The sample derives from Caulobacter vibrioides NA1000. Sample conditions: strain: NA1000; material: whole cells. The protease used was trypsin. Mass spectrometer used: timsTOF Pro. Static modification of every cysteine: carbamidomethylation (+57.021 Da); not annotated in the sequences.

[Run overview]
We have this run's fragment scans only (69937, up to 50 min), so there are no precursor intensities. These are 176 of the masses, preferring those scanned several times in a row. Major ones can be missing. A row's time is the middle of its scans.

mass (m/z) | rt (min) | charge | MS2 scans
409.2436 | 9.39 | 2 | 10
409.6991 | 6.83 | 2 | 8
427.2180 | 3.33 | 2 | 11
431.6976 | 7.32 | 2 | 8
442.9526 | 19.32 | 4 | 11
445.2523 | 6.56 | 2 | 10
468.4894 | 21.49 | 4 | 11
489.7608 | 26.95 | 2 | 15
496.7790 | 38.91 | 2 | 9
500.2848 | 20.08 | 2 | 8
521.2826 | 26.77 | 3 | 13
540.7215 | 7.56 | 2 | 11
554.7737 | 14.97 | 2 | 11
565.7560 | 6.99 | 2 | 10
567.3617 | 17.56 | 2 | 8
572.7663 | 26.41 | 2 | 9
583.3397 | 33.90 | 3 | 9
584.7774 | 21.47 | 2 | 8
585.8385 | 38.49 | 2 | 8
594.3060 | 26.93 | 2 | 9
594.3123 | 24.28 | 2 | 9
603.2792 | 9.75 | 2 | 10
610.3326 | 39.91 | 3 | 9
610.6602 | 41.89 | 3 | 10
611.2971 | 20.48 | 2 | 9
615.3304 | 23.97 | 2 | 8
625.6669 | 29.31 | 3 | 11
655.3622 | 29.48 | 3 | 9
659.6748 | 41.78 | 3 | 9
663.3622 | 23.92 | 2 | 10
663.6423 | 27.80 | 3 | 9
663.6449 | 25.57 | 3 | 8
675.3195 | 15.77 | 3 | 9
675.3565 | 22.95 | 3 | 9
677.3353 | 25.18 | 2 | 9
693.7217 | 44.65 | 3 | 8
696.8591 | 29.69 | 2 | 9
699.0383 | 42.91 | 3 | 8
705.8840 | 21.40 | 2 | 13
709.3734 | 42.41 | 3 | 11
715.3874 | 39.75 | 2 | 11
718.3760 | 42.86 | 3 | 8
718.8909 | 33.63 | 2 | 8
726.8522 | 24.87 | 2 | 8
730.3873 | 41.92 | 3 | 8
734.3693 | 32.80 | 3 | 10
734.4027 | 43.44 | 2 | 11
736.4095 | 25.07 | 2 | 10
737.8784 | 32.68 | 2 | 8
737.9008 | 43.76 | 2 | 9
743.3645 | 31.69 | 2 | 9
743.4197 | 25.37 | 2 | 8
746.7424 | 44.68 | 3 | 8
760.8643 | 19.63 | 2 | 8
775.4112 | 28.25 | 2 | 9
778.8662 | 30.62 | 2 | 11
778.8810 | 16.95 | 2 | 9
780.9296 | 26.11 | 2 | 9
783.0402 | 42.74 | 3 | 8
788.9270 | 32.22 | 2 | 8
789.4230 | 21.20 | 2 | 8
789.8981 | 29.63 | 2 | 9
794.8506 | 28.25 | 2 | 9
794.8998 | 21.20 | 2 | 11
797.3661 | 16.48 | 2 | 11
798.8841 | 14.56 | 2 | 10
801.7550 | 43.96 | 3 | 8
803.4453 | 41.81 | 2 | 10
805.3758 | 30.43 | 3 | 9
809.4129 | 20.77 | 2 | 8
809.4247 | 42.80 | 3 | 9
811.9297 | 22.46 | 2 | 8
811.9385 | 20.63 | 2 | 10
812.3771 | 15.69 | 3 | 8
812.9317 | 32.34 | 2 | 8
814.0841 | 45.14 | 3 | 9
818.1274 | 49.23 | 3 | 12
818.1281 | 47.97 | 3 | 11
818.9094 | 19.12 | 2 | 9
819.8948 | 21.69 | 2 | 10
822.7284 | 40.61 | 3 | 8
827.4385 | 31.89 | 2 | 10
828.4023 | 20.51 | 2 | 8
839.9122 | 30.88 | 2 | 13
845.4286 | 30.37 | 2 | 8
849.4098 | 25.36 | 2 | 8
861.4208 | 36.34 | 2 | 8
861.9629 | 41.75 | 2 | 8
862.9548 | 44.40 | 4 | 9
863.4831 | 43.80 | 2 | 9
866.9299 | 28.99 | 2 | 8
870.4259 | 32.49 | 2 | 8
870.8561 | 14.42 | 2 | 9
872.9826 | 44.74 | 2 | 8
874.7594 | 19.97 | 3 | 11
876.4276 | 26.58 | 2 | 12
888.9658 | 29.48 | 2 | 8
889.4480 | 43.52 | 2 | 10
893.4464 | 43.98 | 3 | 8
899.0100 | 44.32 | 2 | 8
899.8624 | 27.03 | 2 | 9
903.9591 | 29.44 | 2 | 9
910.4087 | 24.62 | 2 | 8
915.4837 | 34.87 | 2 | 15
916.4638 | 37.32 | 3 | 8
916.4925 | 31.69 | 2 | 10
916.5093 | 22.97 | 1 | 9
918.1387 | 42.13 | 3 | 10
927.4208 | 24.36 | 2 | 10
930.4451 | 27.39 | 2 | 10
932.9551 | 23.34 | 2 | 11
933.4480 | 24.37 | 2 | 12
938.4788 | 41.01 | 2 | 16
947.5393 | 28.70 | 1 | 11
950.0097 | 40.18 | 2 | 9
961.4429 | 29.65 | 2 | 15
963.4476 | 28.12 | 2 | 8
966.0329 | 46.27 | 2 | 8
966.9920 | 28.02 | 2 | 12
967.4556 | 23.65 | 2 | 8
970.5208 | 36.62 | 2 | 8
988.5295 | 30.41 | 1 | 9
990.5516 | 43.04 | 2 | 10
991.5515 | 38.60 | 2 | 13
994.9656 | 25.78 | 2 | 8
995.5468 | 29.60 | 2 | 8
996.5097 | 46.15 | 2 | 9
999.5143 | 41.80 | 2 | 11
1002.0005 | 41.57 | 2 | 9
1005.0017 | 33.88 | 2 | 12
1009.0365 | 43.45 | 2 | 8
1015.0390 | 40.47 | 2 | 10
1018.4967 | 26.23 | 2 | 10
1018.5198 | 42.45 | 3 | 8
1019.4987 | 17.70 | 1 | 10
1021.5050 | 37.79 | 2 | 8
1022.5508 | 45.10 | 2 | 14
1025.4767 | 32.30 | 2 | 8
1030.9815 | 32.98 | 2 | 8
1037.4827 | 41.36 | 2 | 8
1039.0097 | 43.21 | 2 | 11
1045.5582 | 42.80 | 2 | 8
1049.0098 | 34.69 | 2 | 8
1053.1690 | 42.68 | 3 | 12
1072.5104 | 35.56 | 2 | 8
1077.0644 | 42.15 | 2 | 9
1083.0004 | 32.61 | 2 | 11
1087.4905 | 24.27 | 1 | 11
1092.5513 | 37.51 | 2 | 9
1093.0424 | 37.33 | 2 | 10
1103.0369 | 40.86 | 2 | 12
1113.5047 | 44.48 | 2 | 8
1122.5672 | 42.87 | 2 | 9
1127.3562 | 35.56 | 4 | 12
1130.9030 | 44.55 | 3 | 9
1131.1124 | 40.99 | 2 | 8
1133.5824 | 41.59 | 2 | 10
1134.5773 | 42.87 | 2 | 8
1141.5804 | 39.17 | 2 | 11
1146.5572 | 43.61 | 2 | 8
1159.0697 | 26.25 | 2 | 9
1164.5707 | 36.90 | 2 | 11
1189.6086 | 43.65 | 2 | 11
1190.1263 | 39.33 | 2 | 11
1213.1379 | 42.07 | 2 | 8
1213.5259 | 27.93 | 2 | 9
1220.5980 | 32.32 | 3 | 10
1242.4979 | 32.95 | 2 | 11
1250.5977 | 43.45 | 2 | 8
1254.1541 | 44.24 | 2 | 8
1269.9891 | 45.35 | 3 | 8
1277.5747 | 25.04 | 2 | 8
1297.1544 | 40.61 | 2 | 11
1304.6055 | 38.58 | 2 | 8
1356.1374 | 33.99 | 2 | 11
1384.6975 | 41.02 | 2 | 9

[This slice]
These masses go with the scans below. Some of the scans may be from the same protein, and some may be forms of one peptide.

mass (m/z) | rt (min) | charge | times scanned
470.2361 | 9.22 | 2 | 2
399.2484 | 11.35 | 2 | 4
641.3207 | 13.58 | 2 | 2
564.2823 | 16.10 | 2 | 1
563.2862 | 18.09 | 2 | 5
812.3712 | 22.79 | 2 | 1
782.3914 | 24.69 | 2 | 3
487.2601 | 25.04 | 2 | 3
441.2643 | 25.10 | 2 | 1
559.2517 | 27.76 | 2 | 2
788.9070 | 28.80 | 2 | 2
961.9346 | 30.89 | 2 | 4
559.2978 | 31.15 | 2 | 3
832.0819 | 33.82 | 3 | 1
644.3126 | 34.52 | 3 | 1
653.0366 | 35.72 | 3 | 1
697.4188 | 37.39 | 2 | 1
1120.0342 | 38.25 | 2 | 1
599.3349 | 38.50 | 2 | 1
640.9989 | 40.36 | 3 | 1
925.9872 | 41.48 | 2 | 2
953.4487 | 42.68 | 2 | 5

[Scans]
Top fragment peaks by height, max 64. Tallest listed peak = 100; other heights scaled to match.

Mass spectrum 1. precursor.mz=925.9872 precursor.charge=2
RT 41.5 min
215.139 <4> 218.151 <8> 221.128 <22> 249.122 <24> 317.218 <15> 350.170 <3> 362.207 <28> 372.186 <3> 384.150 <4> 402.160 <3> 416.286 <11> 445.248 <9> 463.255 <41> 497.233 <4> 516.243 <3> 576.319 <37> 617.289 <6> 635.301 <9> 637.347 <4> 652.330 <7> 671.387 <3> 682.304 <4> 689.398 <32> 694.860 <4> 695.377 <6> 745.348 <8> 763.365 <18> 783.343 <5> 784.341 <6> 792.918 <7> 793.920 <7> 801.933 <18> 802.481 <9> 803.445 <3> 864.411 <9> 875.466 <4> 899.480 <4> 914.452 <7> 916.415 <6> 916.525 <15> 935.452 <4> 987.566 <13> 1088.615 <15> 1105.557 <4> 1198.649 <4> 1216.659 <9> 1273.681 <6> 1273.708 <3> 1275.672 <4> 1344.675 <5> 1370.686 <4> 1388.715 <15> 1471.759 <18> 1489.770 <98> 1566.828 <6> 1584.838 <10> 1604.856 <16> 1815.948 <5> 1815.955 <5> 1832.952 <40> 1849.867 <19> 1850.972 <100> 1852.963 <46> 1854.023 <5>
Call: TFITN[Deamidated]GQTANLICVVAK
Confidence: 0.99
From: Acyl-[acyl-carrier-protein] dehydrogenase MbtN (CCNA_00077, A0A0H3C2N9)
Labelled peaks: {"215.14": "IT internal", "218.15": "y2", "221.13": "a2", "249.12": "b2", "317.22": "y3", "362.21": "b3", "402.16": "TN[Deamidated]GQ internal", "416.29": "y4", "445.25": "b4-18", "463.26": "b4", "576.32": "y5", "617.29": "b6-18", "635.30": "b6", "637.35": "y12^2", "689.40": "y6", "694.86": "y13^2", "745.35": "b7-18", "763.37": "b7", "792.92": "y15-18^2", "801.93": "y15^2", "802.48": "y7", "864.41": "b8", "875.47": "y16^2", "916.53": "y8", "935.45": "b9", "987.57": "y9", "1088.62": "y10", "1198.65": "y11-18", "1216.66": "y11", "1273.68": "y12", "1275.67": "b12", "1370.69": "y13-18", "1388.72": "y13", "1471.76": "y14-18", "1489.77": "y14", "1584.84": "y15-18", "1850.97": "prec"}

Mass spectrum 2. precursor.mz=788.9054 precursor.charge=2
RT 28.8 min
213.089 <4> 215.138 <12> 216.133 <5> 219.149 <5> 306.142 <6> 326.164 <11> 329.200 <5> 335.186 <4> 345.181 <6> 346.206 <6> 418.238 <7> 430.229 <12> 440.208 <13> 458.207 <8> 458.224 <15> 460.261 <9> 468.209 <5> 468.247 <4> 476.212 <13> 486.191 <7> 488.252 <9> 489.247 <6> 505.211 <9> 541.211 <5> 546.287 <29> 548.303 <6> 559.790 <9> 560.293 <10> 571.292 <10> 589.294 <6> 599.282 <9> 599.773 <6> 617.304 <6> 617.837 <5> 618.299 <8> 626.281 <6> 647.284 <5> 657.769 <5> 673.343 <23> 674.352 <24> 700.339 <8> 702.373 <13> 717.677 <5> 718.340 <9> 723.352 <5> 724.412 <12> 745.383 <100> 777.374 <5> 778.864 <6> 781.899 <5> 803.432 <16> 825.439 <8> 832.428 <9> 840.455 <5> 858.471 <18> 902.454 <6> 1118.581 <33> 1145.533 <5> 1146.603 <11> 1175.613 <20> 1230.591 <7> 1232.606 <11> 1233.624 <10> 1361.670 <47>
Call: no confident match
Several fragments fit a peptide of similar m/z: TLEGGPYIAQEAQAK [z=2] - b2 215.14, y3 346.21, b5 458.22, y5 546.29, b7 718.34, y7 745.38, y8 858.47, y10 1118.58, y11 1175.61, y13 1361.67

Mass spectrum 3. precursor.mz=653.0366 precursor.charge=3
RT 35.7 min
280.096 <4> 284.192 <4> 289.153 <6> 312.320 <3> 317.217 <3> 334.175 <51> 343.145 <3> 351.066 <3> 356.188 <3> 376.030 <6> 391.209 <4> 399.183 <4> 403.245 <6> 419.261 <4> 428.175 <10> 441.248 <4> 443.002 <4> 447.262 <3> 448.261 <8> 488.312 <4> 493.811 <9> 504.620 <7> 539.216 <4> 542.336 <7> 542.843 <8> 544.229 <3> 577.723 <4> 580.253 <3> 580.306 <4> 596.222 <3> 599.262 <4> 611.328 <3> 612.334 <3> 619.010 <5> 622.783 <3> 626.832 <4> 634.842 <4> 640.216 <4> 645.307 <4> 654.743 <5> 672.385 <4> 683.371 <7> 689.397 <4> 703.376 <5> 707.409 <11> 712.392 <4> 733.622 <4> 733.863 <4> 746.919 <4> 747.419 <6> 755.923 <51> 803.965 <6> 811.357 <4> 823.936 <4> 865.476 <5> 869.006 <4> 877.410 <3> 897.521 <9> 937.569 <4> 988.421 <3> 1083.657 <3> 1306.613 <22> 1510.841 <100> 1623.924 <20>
Call: YGLLPTNDPKKEIVELK
Confidence: 0.99
From: Uncharacterized protein (CCNA_00398, A0A0H3C6R0)
Labelled peaks: {"334.18": "b3", "419.26": "a4", "428.18": "PTND internal", "447.26": "b4", "488.31": "y4", "493.81": "y8^2", "542.34": "y9^2", "542.84": "y9^2 M+1", "707.41": "y12^2", "746.92": "y13-18^2", "747.42": "y13-17^2", "755.92": "y13^2", "803.97": "y14-17^2", "869.01": "y15^2", "897.52": "y16^2", "1083.66": "y9", "1510.84": "y13", "1623.92": "y14"}

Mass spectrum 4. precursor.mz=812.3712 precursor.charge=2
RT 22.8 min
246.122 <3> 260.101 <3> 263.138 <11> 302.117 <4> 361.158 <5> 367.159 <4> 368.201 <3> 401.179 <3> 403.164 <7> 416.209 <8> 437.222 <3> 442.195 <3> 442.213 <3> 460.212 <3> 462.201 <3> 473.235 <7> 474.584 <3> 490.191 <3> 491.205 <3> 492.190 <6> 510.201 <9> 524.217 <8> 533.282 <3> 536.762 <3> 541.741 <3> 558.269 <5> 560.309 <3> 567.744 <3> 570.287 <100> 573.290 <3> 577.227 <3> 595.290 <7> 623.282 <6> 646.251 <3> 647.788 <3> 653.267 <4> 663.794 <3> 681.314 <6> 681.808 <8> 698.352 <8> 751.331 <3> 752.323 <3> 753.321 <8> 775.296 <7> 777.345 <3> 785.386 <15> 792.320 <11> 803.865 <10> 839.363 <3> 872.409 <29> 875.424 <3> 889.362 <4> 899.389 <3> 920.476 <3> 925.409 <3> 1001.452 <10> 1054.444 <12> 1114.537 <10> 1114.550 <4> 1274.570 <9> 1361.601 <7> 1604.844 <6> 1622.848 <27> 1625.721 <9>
Call: VYSCLESSQPGPDGK
Confidence: 0.99
From: Uncharacterized protein (CCNA_00398, A0A0H3C6R0)
Labelled peaks: {"263.14": "b2", "367.16": "PGPD internal", "403.16": "CLE internal", "416.21": "y4", "473.24": "y5", "492.19": "b4-18", "510.20": "b4", "524.22": "YSCL internal", "570.29": "y6", "595.29": "a5", "623.28": "b5", "681.31": "y13^2", "698.35": "y7", "752.32": "b6", "785.39": "y8", "803.87": "prec-17^2", "839.36": "b7", "872.41": "y9", "1001.45": "y10", "1054.44": "b9", "1114.54": "y11", "1274.57": "y12", "1361.60": "y13"}

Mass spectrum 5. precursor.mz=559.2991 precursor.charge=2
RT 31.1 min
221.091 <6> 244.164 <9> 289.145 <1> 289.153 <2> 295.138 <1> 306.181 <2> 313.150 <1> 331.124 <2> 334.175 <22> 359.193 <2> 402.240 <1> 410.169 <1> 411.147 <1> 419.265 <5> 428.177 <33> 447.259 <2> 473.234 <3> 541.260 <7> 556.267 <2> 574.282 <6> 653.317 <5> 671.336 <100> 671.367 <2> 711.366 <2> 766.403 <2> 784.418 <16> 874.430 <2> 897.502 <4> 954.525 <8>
Relative to scan 3, this peptide measures about 839.50 Da lighter. Shared peaks include that scan's b3 and b4. Shifted by that mass: that scan's y13 to 671.34 (y6 here), y14 to 784.42 (y7 here).
Call: YGLLPTNDPK
Confidence: 0.99
From: Uncharacterized protein (CCNA_00398, A0A0H3C6R0)
Labelled peaks: {"221.09": "b2", "244.16": "y2", "295.14": "PTN-18 internal", "306.18": "a3", "313.15": "PTN internal", "331.12": "TND internal", "334.18": "b3", "359.19": "y3", "419.27": "a4", "428.18": "PTND internal", "447.26": "b4", "473.23": "y4", "556.27": "y5-18", "574.28": "y5", "671.34": "y6", "766.40": "y7-18", "784.42": "y7", "874.43": "b8", "897.50": "y8", "954.53": "y9"}

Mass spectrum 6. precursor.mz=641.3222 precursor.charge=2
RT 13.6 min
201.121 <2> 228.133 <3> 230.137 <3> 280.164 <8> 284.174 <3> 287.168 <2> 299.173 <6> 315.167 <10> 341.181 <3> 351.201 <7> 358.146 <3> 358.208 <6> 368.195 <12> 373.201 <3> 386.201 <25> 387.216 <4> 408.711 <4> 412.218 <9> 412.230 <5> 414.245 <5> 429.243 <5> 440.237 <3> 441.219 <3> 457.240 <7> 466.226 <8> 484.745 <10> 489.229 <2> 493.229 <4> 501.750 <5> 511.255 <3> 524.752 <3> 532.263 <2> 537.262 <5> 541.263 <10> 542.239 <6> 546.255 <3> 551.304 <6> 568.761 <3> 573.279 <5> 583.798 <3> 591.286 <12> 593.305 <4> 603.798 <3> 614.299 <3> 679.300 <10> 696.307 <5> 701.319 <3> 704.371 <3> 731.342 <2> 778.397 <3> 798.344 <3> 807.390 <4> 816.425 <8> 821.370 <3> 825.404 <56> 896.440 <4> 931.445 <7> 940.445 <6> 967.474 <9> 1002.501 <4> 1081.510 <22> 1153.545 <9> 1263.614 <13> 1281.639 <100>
Call: SLNAAPHSGYHK
Confidence: 0.99
From: FtsZ-localized protein C (fzlC, A0A0H3C3S1)
Labelled peaks: {"201.12": "b2", "284.17": "y2", "287.17": "a3", "299.17": "LNA internal", "315.17": "b3", "358.21": "a4", "368.20": "b4-18", "386.20": "b4", "429.24": "a5", "457.24": "b5", "532.26": "y10-18^2", "537.26": "b6-17", "541.26": "y10^2", "542.24": "PHSGY internal", "573.28": "y5-18", "591.29": "y5", "679.30": "PHSGYH internal", "778.40": "b8", "807.39": "y7-18", "825.40": "y7", "896.44": "y8", "967.47": "y9", "1081.51": "y10", "1281.64": "prec"}

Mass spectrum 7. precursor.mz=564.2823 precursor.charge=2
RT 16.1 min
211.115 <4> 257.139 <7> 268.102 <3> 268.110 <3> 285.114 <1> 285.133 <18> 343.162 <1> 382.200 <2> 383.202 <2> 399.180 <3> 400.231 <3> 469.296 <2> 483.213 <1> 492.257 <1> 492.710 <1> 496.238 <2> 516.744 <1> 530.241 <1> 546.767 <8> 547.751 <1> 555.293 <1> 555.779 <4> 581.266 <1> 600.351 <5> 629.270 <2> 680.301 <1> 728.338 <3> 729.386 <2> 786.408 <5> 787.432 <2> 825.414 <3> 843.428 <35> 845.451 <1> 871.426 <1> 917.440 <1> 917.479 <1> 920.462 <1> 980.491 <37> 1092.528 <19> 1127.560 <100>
Call: FHGGETVGPAR
Confidence: 0.99
From: FtsZ-localized protein C (fzlC, A0A0H3C3S1)
Labelled peaks: {"257.14": "a2", "285.13": "b2", "383.20": "y4-17", "399.18": "b4", "400.23": "y4", "555.78": "prec-17^2", "600.35": "y6", "629.27": "b6", "728.34": "b7", "729.39": "y7", "786.41": "y8", "825.41": "y9-18", "843.43": "y9", "980.49": "y10", "1127.56": "prec"}

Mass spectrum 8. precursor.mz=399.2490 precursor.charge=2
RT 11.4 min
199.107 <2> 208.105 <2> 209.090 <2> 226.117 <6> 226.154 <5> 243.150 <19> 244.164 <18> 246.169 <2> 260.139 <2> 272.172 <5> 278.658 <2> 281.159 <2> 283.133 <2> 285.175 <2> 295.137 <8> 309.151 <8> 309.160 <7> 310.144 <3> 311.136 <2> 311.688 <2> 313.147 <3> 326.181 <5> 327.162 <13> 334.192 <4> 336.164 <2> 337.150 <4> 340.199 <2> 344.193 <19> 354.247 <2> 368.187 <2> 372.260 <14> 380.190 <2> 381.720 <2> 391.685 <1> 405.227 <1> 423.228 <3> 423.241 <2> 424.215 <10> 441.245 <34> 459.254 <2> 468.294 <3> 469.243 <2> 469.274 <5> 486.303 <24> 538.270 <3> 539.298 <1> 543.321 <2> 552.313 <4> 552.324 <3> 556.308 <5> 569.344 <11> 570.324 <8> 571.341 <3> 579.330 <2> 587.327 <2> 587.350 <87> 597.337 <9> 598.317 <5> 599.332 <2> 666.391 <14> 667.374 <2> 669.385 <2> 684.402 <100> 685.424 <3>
Call: LPTNKPK
Confidence: 0.99
From: Uncharacterized protein (CCNA_00398, A0A0H3C6R0)
Labelled peaks: {"199.11": "PT internal", "226.15": "y2-18", "244.16": "y2", "285.18": "y5-18^2", "295.14": "PTN-18 internal", "313.15": "PTN internal", "326.18": "TNK-18 internal", "334.19": "y6-17^2", "340.20": "NKP internal", "344.19": "TNK internal", "354.25": "y3-18", "372.26": "y3", "441.25": "PTNK internal", "468.29": "y4-18", "469.27": "y4-17", "486.30": "y4", "569.34": "y5-18", "570.32": "y5-17", "587.35": "y5", "666.39": "y6-18", "667.37": "y6-17", "684.40": "y6"}

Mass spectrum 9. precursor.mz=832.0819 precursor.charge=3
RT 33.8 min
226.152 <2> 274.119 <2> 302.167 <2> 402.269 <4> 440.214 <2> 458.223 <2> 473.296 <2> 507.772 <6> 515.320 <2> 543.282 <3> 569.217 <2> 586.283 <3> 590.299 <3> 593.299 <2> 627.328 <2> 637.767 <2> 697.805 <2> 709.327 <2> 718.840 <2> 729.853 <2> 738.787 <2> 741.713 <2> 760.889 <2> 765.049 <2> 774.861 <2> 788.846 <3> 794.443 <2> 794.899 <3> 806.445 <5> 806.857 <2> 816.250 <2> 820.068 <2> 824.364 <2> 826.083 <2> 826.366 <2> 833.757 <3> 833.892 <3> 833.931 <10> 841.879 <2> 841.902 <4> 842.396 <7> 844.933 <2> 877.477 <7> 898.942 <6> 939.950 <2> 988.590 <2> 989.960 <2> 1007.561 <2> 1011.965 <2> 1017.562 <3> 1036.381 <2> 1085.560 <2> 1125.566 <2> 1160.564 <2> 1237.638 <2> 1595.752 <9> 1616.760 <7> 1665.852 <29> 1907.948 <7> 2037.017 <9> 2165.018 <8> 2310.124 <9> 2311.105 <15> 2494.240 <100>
Call: none found
Several fragments fit a peptide of similar m/z: LASGQQLISHGSGGDAHAAFDAALAK [z=3] - y4 402.27, y8 806.45, y9 877.48, y17 1595.75, y21 2037.02

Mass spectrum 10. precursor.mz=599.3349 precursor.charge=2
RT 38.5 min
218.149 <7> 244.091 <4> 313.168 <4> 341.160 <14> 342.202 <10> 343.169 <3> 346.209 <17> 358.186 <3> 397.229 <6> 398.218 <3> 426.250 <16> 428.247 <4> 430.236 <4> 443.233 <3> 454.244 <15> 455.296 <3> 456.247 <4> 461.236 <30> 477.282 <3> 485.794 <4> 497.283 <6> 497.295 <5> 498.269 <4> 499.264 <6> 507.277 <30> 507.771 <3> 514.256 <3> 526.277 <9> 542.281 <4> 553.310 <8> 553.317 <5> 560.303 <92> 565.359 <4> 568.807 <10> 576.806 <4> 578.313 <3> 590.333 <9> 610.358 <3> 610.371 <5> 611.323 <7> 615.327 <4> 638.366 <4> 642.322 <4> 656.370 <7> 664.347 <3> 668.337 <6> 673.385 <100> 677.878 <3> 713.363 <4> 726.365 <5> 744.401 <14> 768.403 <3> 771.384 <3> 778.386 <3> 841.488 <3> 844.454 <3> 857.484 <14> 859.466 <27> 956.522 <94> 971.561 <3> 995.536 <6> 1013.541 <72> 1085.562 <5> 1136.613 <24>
Call: ALGPWLVDGAAK
Confidence: 0.99
From: FtsZ-localized protein C (fzlC, A0A0H3C3S1)
Labelled peaks: {"218.15": "y2", "244.09": "DGA internal", "341.16": "GPW internal", "346.21": "y4", "430.24": "y8^2", "454.24": "LGPW internal", "461.24": "y5", "498.27": "y10-18^2", "507.28": "y10^2", "560.30": "y6", "590.33": "prec-18^2", "610.37": "a6", "611.32": "PWLVD internal", "638.37": "b6", "668.34": "PWLVDG internal", "673.39": "y7", "859.47": "y8", "956.52": "y9", "995.54": "y10-18", "1013.54": "y10"}

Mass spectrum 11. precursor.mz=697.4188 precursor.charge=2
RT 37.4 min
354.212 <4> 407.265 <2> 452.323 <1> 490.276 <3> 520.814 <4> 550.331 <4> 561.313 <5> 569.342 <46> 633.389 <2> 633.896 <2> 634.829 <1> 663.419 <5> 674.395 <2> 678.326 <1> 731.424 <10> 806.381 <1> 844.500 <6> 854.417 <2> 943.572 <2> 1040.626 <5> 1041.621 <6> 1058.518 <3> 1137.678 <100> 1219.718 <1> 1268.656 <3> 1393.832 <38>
Call: AGKPPVLGLAFPAR
Confidence: 0.99
From: FtsZ-localized protein C (fzlC, A0A0H3C3S1)
Labelled peaks: {"354.21": "b4", "407.27": "PPVL internal", "490.28": "y4", "520.81": "y10^2", "550.33": "b6", "561.31": "y5", "569.34": "y11^2", "633.39": "y12^2", "633.90": "y12^2 M+1", "663.42": "b7", "674.40": "y6", "731.42": "y7", "844.50": "y8", "943.57": "y9", "1040.63": "y10", "1041.62": "y10 M+1", "1137.68": "y11", "1219.72": "b13", "1393.83": "prec"}

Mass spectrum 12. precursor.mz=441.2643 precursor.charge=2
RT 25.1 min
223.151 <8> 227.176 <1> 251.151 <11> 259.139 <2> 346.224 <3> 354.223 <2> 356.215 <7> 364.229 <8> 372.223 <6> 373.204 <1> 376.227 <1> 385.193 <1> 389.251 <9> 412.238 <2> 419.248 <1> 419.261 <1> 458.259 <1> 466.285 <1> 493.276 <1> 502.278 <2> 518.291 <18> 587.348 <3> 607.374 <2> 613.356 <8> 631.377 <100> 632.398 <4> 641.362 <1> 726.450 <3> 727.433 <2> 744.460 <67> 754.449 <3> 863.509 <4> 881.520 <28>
Call: HLLEITR
Confidence: 0.99
From: FtsZ-localized protein C (fzlC, A0A0H3C3S1)
Labelled peaks: {"227.18": "LL internal", "251.15": "b2", "259.14": "y2-17", "346.22": "b3-18", "356.22": "LLE internal", "372.22": "y3-17", "389.25": "y3", "493.28": "b4", "518.29": "y4", "631.38": "y5", "726.45": "y6-18", "727.43": "y6-17", "744.46": "y6", "881.52": "prec"}

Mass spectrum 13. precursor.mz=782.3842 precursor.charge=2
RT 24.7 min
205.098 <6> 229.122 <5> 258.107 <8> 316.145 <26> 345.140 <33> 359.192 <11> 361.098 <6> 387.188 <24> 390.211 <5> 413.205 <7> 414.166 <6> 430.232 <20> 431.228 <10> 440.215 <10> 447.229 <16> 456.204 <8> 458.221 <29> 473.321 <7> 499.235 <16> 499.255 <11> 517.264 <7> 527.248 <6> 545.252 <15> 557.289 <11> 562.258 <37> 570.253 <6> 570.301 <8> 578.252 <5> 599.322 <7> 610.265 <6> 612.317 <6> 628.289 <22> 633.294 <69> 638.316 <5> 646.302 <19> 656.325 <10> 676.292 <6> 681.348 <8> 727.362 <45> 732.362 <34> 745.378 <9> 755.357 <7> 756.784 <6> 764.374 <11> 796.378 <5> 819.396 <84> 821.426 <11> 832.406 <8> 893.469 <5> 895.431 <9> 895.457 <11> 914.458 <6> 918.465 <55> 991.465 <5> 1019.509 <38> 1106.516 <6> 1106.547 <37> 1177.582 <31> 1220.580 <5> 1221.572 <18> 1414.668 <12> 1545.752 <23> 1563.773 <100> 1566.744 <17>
Call: LSDAASTVSVGEGSAGR
Confidence: 0.65
Competing matches: LSDAASTVSVADGSAGR (0.25)
More than one peptide fits the precursor and some of the fragments.
Labelled peaks, taking the likeliest candidate: {"258.11": "DAA internal", "316.15": "b3", "345.14": "SDAA internal", "359.19": "a4", "387.19": "b4", "390.21": "y4", "430.23": "a5", "440.22": "b5-18", "447.23": "y5", "458.22": "b5", "517.26": "a6", "527.25": "b6-18", "545.25": "b6", "628.29": "b7-18", "633.29": "y7", "646.30": "b7", "727.36": "b8-18", "732.36": "y8", "745.38": "b8", "819.40": "y9", "832.41": "b9", "918.47": "y10", "1019.51": "y11", "1106.55": "y12", "1177.58": "y13"}

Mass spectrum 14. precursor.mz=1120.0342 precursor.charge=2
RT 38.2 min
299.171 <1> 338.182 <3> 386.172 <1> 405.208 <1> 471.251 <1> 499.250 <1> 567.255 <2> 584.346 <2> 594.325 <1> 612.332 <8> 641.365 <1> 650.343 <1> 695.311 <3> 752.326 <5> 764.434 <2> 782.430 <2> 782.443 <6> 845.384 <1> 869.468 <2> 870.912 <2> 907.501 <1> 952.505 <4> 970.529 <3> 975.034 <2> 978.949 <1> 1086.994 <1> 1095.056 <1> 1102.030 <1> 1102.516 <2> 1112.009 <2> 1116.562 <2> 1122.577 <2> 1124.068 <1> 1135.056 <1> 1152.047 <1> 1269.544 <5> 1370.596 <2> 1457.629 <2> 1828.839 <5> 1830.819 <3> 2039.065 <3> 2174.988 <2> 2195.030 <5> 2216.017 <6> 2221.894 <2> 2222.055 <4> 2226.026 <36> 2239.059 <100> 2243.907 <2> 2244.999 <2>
Call: AGEAGLLGLSTPEQYGGAGGDYR
Confidence: 0.90
From: Acyl-[acyl-carrier-protein] dehydrogenase MbtN (CCNA_00077, A0A0H3C2N9)
Labelled peaks: {"338.18": "y2", "386.17": "b5", "499.25": "b6", "567.26": "y5", "594.33": "b7-18", "612.33": "b7", "695.31": "y7", "752.33": "y8", "764.43": "b9-18", "782.44": "b9", "869.47": "b10", "870.91": "y17^2", "952.51": "b11-18", "970.53": "b11", "1269.54": "y12", "1370.60": "y13", "1457.63": "y14", "2239.06": "prec"}

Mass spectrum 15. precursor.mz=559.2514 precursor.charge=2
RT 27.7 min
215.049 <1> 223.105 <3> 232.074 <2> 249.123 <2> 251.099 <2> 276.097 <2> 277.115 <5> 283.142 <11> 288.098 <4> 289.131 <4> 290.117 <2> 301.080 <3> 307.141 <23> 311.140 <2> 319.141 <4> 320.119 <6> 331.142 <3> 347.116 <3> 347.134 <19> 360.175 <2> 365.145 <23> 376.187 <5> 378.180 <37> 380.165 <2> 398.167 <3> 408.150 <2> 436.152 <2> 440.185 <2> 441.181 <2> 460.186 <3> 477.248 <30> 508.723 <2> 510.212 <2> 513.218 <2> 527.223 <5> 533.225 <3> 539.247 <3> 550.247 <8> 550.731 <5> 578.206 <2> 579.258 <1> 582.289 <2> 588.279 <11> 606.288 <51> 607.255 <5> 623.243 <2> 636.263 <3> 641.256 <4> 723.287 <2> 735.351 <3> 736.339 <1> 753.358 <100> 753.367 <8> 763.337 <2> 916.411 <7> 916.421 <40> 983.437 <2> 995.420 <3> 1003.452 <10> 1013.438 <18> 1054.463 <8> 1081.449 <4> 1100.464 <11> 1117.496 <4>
Call: NSYFEVACK
Confidence: 0.99
From: Uncharacterized protein (CCNA_00398, A0A0H3C6R0)
Labelled peaks: {"232.07": "AC internal", "249.12": "FE-28 internal", "277.12": "FE internal", "283.14": "YF-28 internal", "289.13": "y2-18", "290.12": "y2-17", "307.14": "y2", "311.14": "YF internal", "331.14": "VAC internal", "347.13": "b3-18", "365.15": "b3", "376.19": "FEV internal", "378.18": "y3", "398.17": "SYF internal", "460.19": "EVAC internal", "477.25": "y4", "539.25": "YFEV internal", "550.25": "prec-18^2", "588.28": "y5-18", "606.29": "y5", "623.24": "b5-18", "641.26": "b5", "735.35": "y6-18", "753.36": "y6", "916.42": "y7", "1003.45": "y8", "1117.50": "prec"}

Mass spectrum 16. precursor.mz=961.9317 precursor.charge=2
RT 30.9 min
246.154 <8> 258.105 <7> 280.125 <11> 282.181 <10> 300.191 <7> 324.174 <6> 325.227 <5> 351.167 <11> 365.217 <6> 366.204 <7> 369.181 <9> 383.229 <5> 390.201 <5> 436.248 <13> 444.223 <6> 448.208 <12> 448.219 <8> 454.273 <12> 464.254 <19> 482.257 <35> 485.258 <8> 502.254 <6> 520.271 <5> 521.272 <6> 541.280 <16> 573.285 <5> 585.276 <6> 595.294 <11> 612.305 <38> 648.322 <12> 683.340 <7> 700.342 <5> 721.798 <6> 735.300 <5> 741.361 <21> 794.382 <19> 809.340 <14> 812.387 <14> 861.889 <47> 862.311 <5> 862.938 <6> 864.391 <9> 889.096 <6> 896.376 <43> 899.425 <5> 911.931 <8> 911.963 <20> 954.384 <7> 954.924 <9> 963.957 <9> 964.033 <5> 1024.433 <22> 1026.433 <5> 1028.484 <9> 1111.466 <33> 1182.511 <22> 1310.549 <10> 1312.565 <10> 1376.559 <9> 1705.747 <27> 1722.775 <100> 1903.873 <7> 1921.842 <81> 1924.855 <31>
Call: not identified

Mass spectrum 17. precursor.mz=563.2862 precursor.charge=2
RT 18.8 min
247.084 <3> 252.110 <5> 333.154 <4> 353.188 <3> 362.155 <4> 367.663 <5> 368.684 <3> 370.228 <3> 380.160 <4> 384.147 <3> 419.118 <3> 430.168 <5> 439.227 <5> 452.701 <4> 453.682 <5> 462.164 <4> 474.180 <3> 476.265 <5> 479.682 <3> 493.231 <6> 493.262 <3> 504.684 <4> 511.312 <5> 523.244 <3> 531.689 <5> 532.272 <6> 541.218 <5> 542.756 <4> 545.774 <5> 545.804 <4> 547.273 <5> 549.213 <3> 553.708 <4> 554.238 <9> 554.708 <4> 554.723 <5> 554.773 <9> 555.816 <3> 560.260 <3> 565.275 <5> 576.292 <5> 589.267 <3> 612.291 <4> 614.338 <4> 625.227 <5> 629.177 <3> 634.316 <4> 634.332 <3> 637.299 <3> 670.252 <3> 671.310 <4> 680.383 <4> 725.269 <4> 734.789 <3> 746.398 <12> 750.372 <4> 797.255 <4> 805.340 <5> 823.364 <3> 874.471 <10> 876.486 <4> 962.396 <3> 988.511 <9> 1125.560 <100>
Call: HNQITLEDR
Confidence: 0.99
From: Methyl-accepting chemotaxis protein (CCNA_00629, A0A0H3C572)
Labelled peaks: {"252.11": "b2", "362.16": "b3-18", "493.26": "b4", "532.27": "y4", "554.77": "prec-17^2", "576.29": "b5-18", "746.40": "y6", "874.47": "y7", "988.51": "y8"}

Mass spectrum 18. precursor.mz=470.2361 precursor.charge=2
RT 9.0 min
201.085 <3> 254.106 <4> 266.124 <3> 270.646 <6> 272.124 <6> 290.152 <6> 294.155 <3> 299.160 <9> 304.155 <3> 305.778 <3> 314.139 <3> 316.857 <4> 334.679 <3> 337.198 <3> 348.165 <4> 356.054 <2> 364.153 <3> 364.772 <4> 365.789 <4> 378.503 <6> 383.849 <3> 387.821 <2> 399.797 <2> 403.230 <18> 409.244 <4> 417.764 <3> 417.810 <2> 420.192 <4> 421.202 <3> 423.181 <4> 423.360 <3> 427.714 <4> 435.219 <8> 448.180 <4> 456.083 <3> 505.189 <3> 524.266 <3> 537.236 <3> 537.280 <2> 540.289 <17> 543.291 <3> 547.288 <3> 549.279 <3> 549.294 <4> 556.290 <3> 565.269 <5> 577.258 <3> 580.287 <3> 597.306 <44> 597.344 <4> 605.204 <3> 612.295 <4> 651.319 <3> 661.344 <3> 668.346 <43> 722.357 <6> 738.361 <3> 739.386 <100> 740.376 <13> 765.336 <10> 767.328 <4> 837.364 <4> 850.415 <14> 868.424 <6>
Call: AEAAGHVER
Confidence: 0.99
From: FtsZ-localized protein C (fzlC, A0A0H3C3S1)
Labelled peaks: {"201.09": "b2", "266.12": "AGH internal", "270.65": "y4^2", "272.12": "b3", "290.15": "y5-18^2", "294.16": "GHV internal", "299.16": "y5^2", "334.68": "y6^2", "403.23": "y3", "537.24": "b6", "540.29": "y4", "580.29": "y5-17", "597.31": "y5", "651.32": "y6-17", "668.35": "y6", "722.36": "y7-17", "739.39": "y7", "850.42": "y8-18", "868.42": "y8"}

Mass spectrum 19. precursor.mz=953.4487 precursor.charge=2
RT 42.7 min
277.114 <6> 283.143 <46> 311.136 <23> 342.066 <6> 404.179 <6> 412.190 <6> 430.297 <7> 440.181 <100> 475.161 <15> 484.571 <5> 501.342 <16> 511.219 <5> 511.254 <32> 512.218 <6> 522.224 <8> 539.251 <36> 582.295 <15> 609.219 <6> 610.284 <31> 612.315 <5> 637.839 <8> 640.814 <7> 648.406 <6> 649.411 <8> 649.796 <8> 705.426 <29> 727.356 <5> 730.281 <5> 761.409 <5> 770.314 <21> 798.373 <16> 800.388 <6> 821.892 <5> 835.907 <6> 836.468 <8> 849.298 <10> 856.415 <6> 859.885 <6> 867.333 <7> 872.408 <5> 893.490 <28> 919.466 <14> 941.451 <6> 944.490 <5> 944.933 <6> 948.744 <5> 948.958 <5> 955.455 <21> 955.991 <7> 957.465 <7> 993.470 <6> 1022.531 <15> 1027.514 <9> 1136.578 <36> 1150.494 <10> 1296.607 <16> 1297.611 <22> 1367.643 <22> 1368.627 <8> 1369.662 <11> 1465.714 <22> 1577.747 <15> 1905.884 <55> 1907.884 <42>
Call: YFEVACNEGMGFALVAK
Confidence: 0.99
From: Uncharacterized protein (CCNA_00398, A0A0H3C6R0)
Labelled peaks: {"283.14": "a2", "311.14": "b2", "412.19": "a3", "430.30": "y4", "440.18": "b3", "475.16": "ACNE internal", "501.34": "y5", "511.25": "a4", "539.25": "b4", "582.30": "a5", "610.28": "b5", "648.41": "y6", "705.43": "y7", "770.31": "b6", "798.37": "y15^2", "836.47": "y8", "867.33": "b7-17", "893.49": "y9", "944.93": "prec-17^2", "1022.53": "y10", "1136.58": "y11", "1296.61": "y12", "1297.61": "y12 M+1", "1367.64": "y13", "1577.75": "y15-18", "1905.88": "prec"}

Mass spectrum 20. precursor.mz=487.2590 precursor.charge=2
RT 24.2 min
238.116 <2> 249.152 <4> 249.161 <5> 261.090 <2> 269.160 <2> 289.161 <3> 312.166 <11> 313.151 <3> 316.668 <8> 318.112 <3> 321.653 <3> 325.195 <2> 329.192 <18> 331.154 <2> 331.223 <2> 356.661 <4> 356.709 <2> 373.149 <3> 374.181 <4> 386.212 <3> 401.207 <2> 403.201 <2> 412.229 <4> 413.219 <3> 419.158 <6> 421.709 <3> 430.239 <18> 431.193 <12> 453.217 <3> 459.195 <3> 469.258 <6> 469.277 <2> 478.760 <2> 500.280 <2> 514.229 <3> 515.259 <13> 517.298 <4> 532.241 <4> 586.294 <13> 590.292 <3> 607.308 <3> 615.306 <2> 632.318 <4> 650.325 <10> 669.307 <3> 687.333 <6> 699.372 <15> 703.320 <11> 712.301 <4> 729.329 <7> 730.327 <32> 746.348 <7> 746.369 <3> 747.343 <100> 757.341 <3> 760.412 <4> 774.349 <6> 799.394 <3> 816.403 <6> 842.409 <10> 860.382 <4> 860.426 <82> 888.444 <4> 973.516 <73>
Call: LIDDWRR
Confidence: 0.90
From: FtsZ-localized protein C (fzlC, A0A0H3C3S1)
Labelled peaks: {"316.67": "y4^2", "331.22": "y2", "374.18": "y5^2", "421.71": "y6-18^2", "478.76": "prec-17^2", "500.28": "y3-17", "517.30": "y3", "615.31": "y4-17", "632.32": "y4", "729.33": "y5-18", "730.33": "y5-17", "747.34": "y5", "799.39": "b6", "842.41": "y6-18", "860.43": "y6", "973.52": "prec"}

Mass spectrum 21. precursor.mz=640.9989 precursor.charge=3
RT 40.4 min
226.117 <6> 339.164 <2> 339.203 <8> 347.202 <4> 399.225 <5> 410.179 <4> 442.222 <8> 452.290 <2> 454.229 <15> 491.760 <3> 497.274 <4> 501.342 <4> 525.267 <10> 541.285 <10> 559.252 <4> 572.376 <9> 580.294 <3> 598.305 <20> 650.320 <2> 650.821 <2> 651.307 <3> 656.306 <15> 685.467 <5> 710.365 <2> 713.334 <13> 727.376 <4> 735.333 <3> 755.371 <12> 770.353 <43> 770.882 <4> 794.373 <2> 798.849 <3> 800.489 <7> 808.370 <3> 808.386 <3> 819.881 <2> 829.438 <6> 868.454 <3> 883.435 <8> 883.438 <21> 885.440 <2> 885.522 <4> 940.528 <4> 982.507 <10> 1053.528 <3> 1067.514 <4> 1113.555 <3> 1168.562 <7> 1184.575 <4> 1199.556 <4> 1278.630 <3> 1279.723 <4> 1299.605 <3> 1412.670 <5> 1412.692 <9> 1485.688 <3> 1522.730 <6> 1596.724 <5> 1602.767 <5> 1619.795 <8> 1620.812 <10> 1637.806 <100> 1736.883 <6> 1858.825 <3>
Call: ALVPQLDAMVLGDGGHATR
Confidence: 0.90
From: FtsZ-localized protein C (fzlC, A0A0H3C3S1)
Labelled peaks: {"226.12": "PQ internal", "339.20": "PQL internal", "347.20": "y3", "442.22": "y9^2", "454.23": "PQLD internal", "491.76": "y10^2", "525.27": "PQLDA internal", "541.29": "y5", "580.29": "y6-18", "598.31": "y6", "656.31": "PQLDAM internal", "713.33": "y7", "770.35": "y8", "770.88": "y15^2", "883.44": "y9", "982.51": "y10", "1113.56": "y11", "1184.58": "y12", "1299.61": "y13", "1412.69": "y14", "1522.73": "y15-18", "1619.80": "y16-18", "1620.81": "y16-18 M+1", "1637.81": "y16", "1736.88": "y17"}

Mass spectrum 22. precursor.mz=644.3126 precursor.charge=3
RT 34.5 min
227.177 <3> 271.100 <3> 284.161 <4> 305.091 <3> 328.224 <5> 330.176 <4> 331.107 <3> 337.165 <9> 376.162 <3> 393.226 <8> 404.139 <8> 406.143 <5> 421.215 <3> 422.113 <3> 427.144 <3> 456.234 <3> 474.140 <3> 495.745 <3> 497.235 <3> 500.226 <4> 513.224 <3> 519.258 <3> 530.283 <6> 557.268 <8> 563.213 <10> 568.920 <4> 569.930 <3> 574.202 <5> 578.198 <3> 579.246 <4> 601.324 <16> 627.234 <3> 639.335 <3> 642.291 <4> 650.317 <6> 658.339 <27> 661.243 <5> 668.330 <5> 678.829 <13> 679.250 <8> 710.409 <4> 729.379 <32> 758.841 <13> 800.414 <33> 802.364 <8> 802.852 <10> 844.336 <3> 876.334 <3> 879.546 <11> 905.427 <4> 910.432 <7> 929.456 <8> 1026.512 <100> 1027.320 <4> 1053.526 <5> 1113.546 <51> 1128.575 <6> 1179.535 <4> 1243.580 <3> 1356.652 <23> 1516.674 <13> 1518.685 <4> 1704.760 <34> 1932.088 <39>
Call: LITSCGWSPEAAGAHAFR
Confidence: 0.99
From: FtsZ-localized protein C (fzlC, A0A0H3C3S1)
Labelled peaks: {"227.18": "b2", "305.09": "SCG internal", "328.22": "b3", "337.17": "AGAH internal", "393.23": "y3", "404.14": "CGW internal", "406.14": "TSCG internal", "456.23": "y9-18^2", "497.24": "PEAAGA internal", "530.28": "y4", "557.27": "y11^2", "601.32": "y5", "650.32": "y12^2", "658.34": "y6", "678.83": "y13^2", "729.38": "y7", "758.84": "y14^2", "800.41": "y8", "802.36": "y15^2", "905.43": "b8", "929.46": "y9", "1026.51": "y10", "1113.55": "y11", "1356.65": "y13", "1516.67": "y14", "1704.76": "y16"}

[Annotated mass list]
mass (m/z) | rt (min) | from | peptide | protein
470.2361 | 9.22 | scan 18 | AEAAGHVER | fzlC
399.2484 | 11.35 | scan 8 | LPTNKPK | Uncharacterized protein (A0A0H3C6R0)
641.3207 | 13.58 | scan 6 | SLNAAPHSGYHK | fzlC
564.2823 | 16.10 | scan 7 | FHGGETVGPAR | fzlC
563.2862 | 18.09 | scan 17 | HNQITLEDR | Methyl-accepting chemotaxis protein (A0A0H3C572)
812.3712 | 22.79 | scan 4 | VYSCLESSQPGPDGK | Uncharacterized protein (A0A0H3C6R0)
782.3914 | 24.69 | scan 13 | LSDAASTVSVGEGSAGR (uncertain) | -
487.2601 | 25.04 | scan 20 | LIDDWRR | fzlC
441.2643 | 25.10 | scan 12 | HLLEITR | fzlC
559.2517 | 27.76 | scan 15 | NSYFEVACK | Uncharacterized protein (A0A0H3C6R0)
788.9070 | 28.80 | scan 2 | unknown | -
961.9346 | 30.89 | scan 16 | unknown | -
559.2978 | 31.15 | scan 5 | YGLLPTNDPK | Uncharacterized protein (A0A0H3C6R0)
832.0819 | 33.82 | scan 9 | unknown | -
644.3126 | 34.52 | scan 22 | LITSCGWSPEAAGAHAFR | fzlC
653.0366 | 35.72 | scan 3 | YGLLPTNDPKKEIVELK | Uncharacterized protein (A0A0H3C6R0)
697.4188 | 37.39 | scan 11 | AGKPPVLGLAFPAR | fzlC
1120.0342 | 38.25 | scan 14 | AGEAGLLGLSTPEQYGGAGGDYR | Acyl-[acyl-carrier-protein] dehydrogenase MbtN (A0A0H3C2N9)
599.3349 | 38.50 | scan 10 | ALGPWLVDGAAK | fzlC
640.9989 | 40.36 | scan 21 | ALVPQLDAMVLGDGGHATR | fzlC
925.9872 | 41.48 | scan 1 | TFITN[Deamidated]GQTANLICVVAK | Acyl-[acyl-carrier-protein] dehydrogenase MbtN (A0A0H3C2N9)
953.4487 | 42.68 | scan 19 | YFEVACNEGMGFALVAK | Uncharacterized protein (A0A0H3C6R0)

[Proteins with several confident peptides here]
- Scans 1 and 14: 2 peptides of Acyl-[acyl-carrier-protein] dehydrogenase MbtN (CCNA_00077, A0A0H3C2N9). These scans cover residues 54-76 and 163-179 of its 391 residues.
- Scans 3, 4, 5, 8, 15 and 19: 6 peptides of Uncharacterized protein (CCNA_00398, A0A0H3C6R0). These scans cover residues 79-95, 102-116, 159-167, 314-330 and 445-451 of its 452 residues.
- Scans 6, 7, 10, 11, 12, 18, 20, 21 and 22: 9 peptides of FtsZ-localized protein C (fzlC, A0A0H3C3S1). These scans cover residues 2-15, 27-35, 130-136, 187-193, 227-245, 299-309, 323-334, 374-391 and 417-428 of its 576 residues.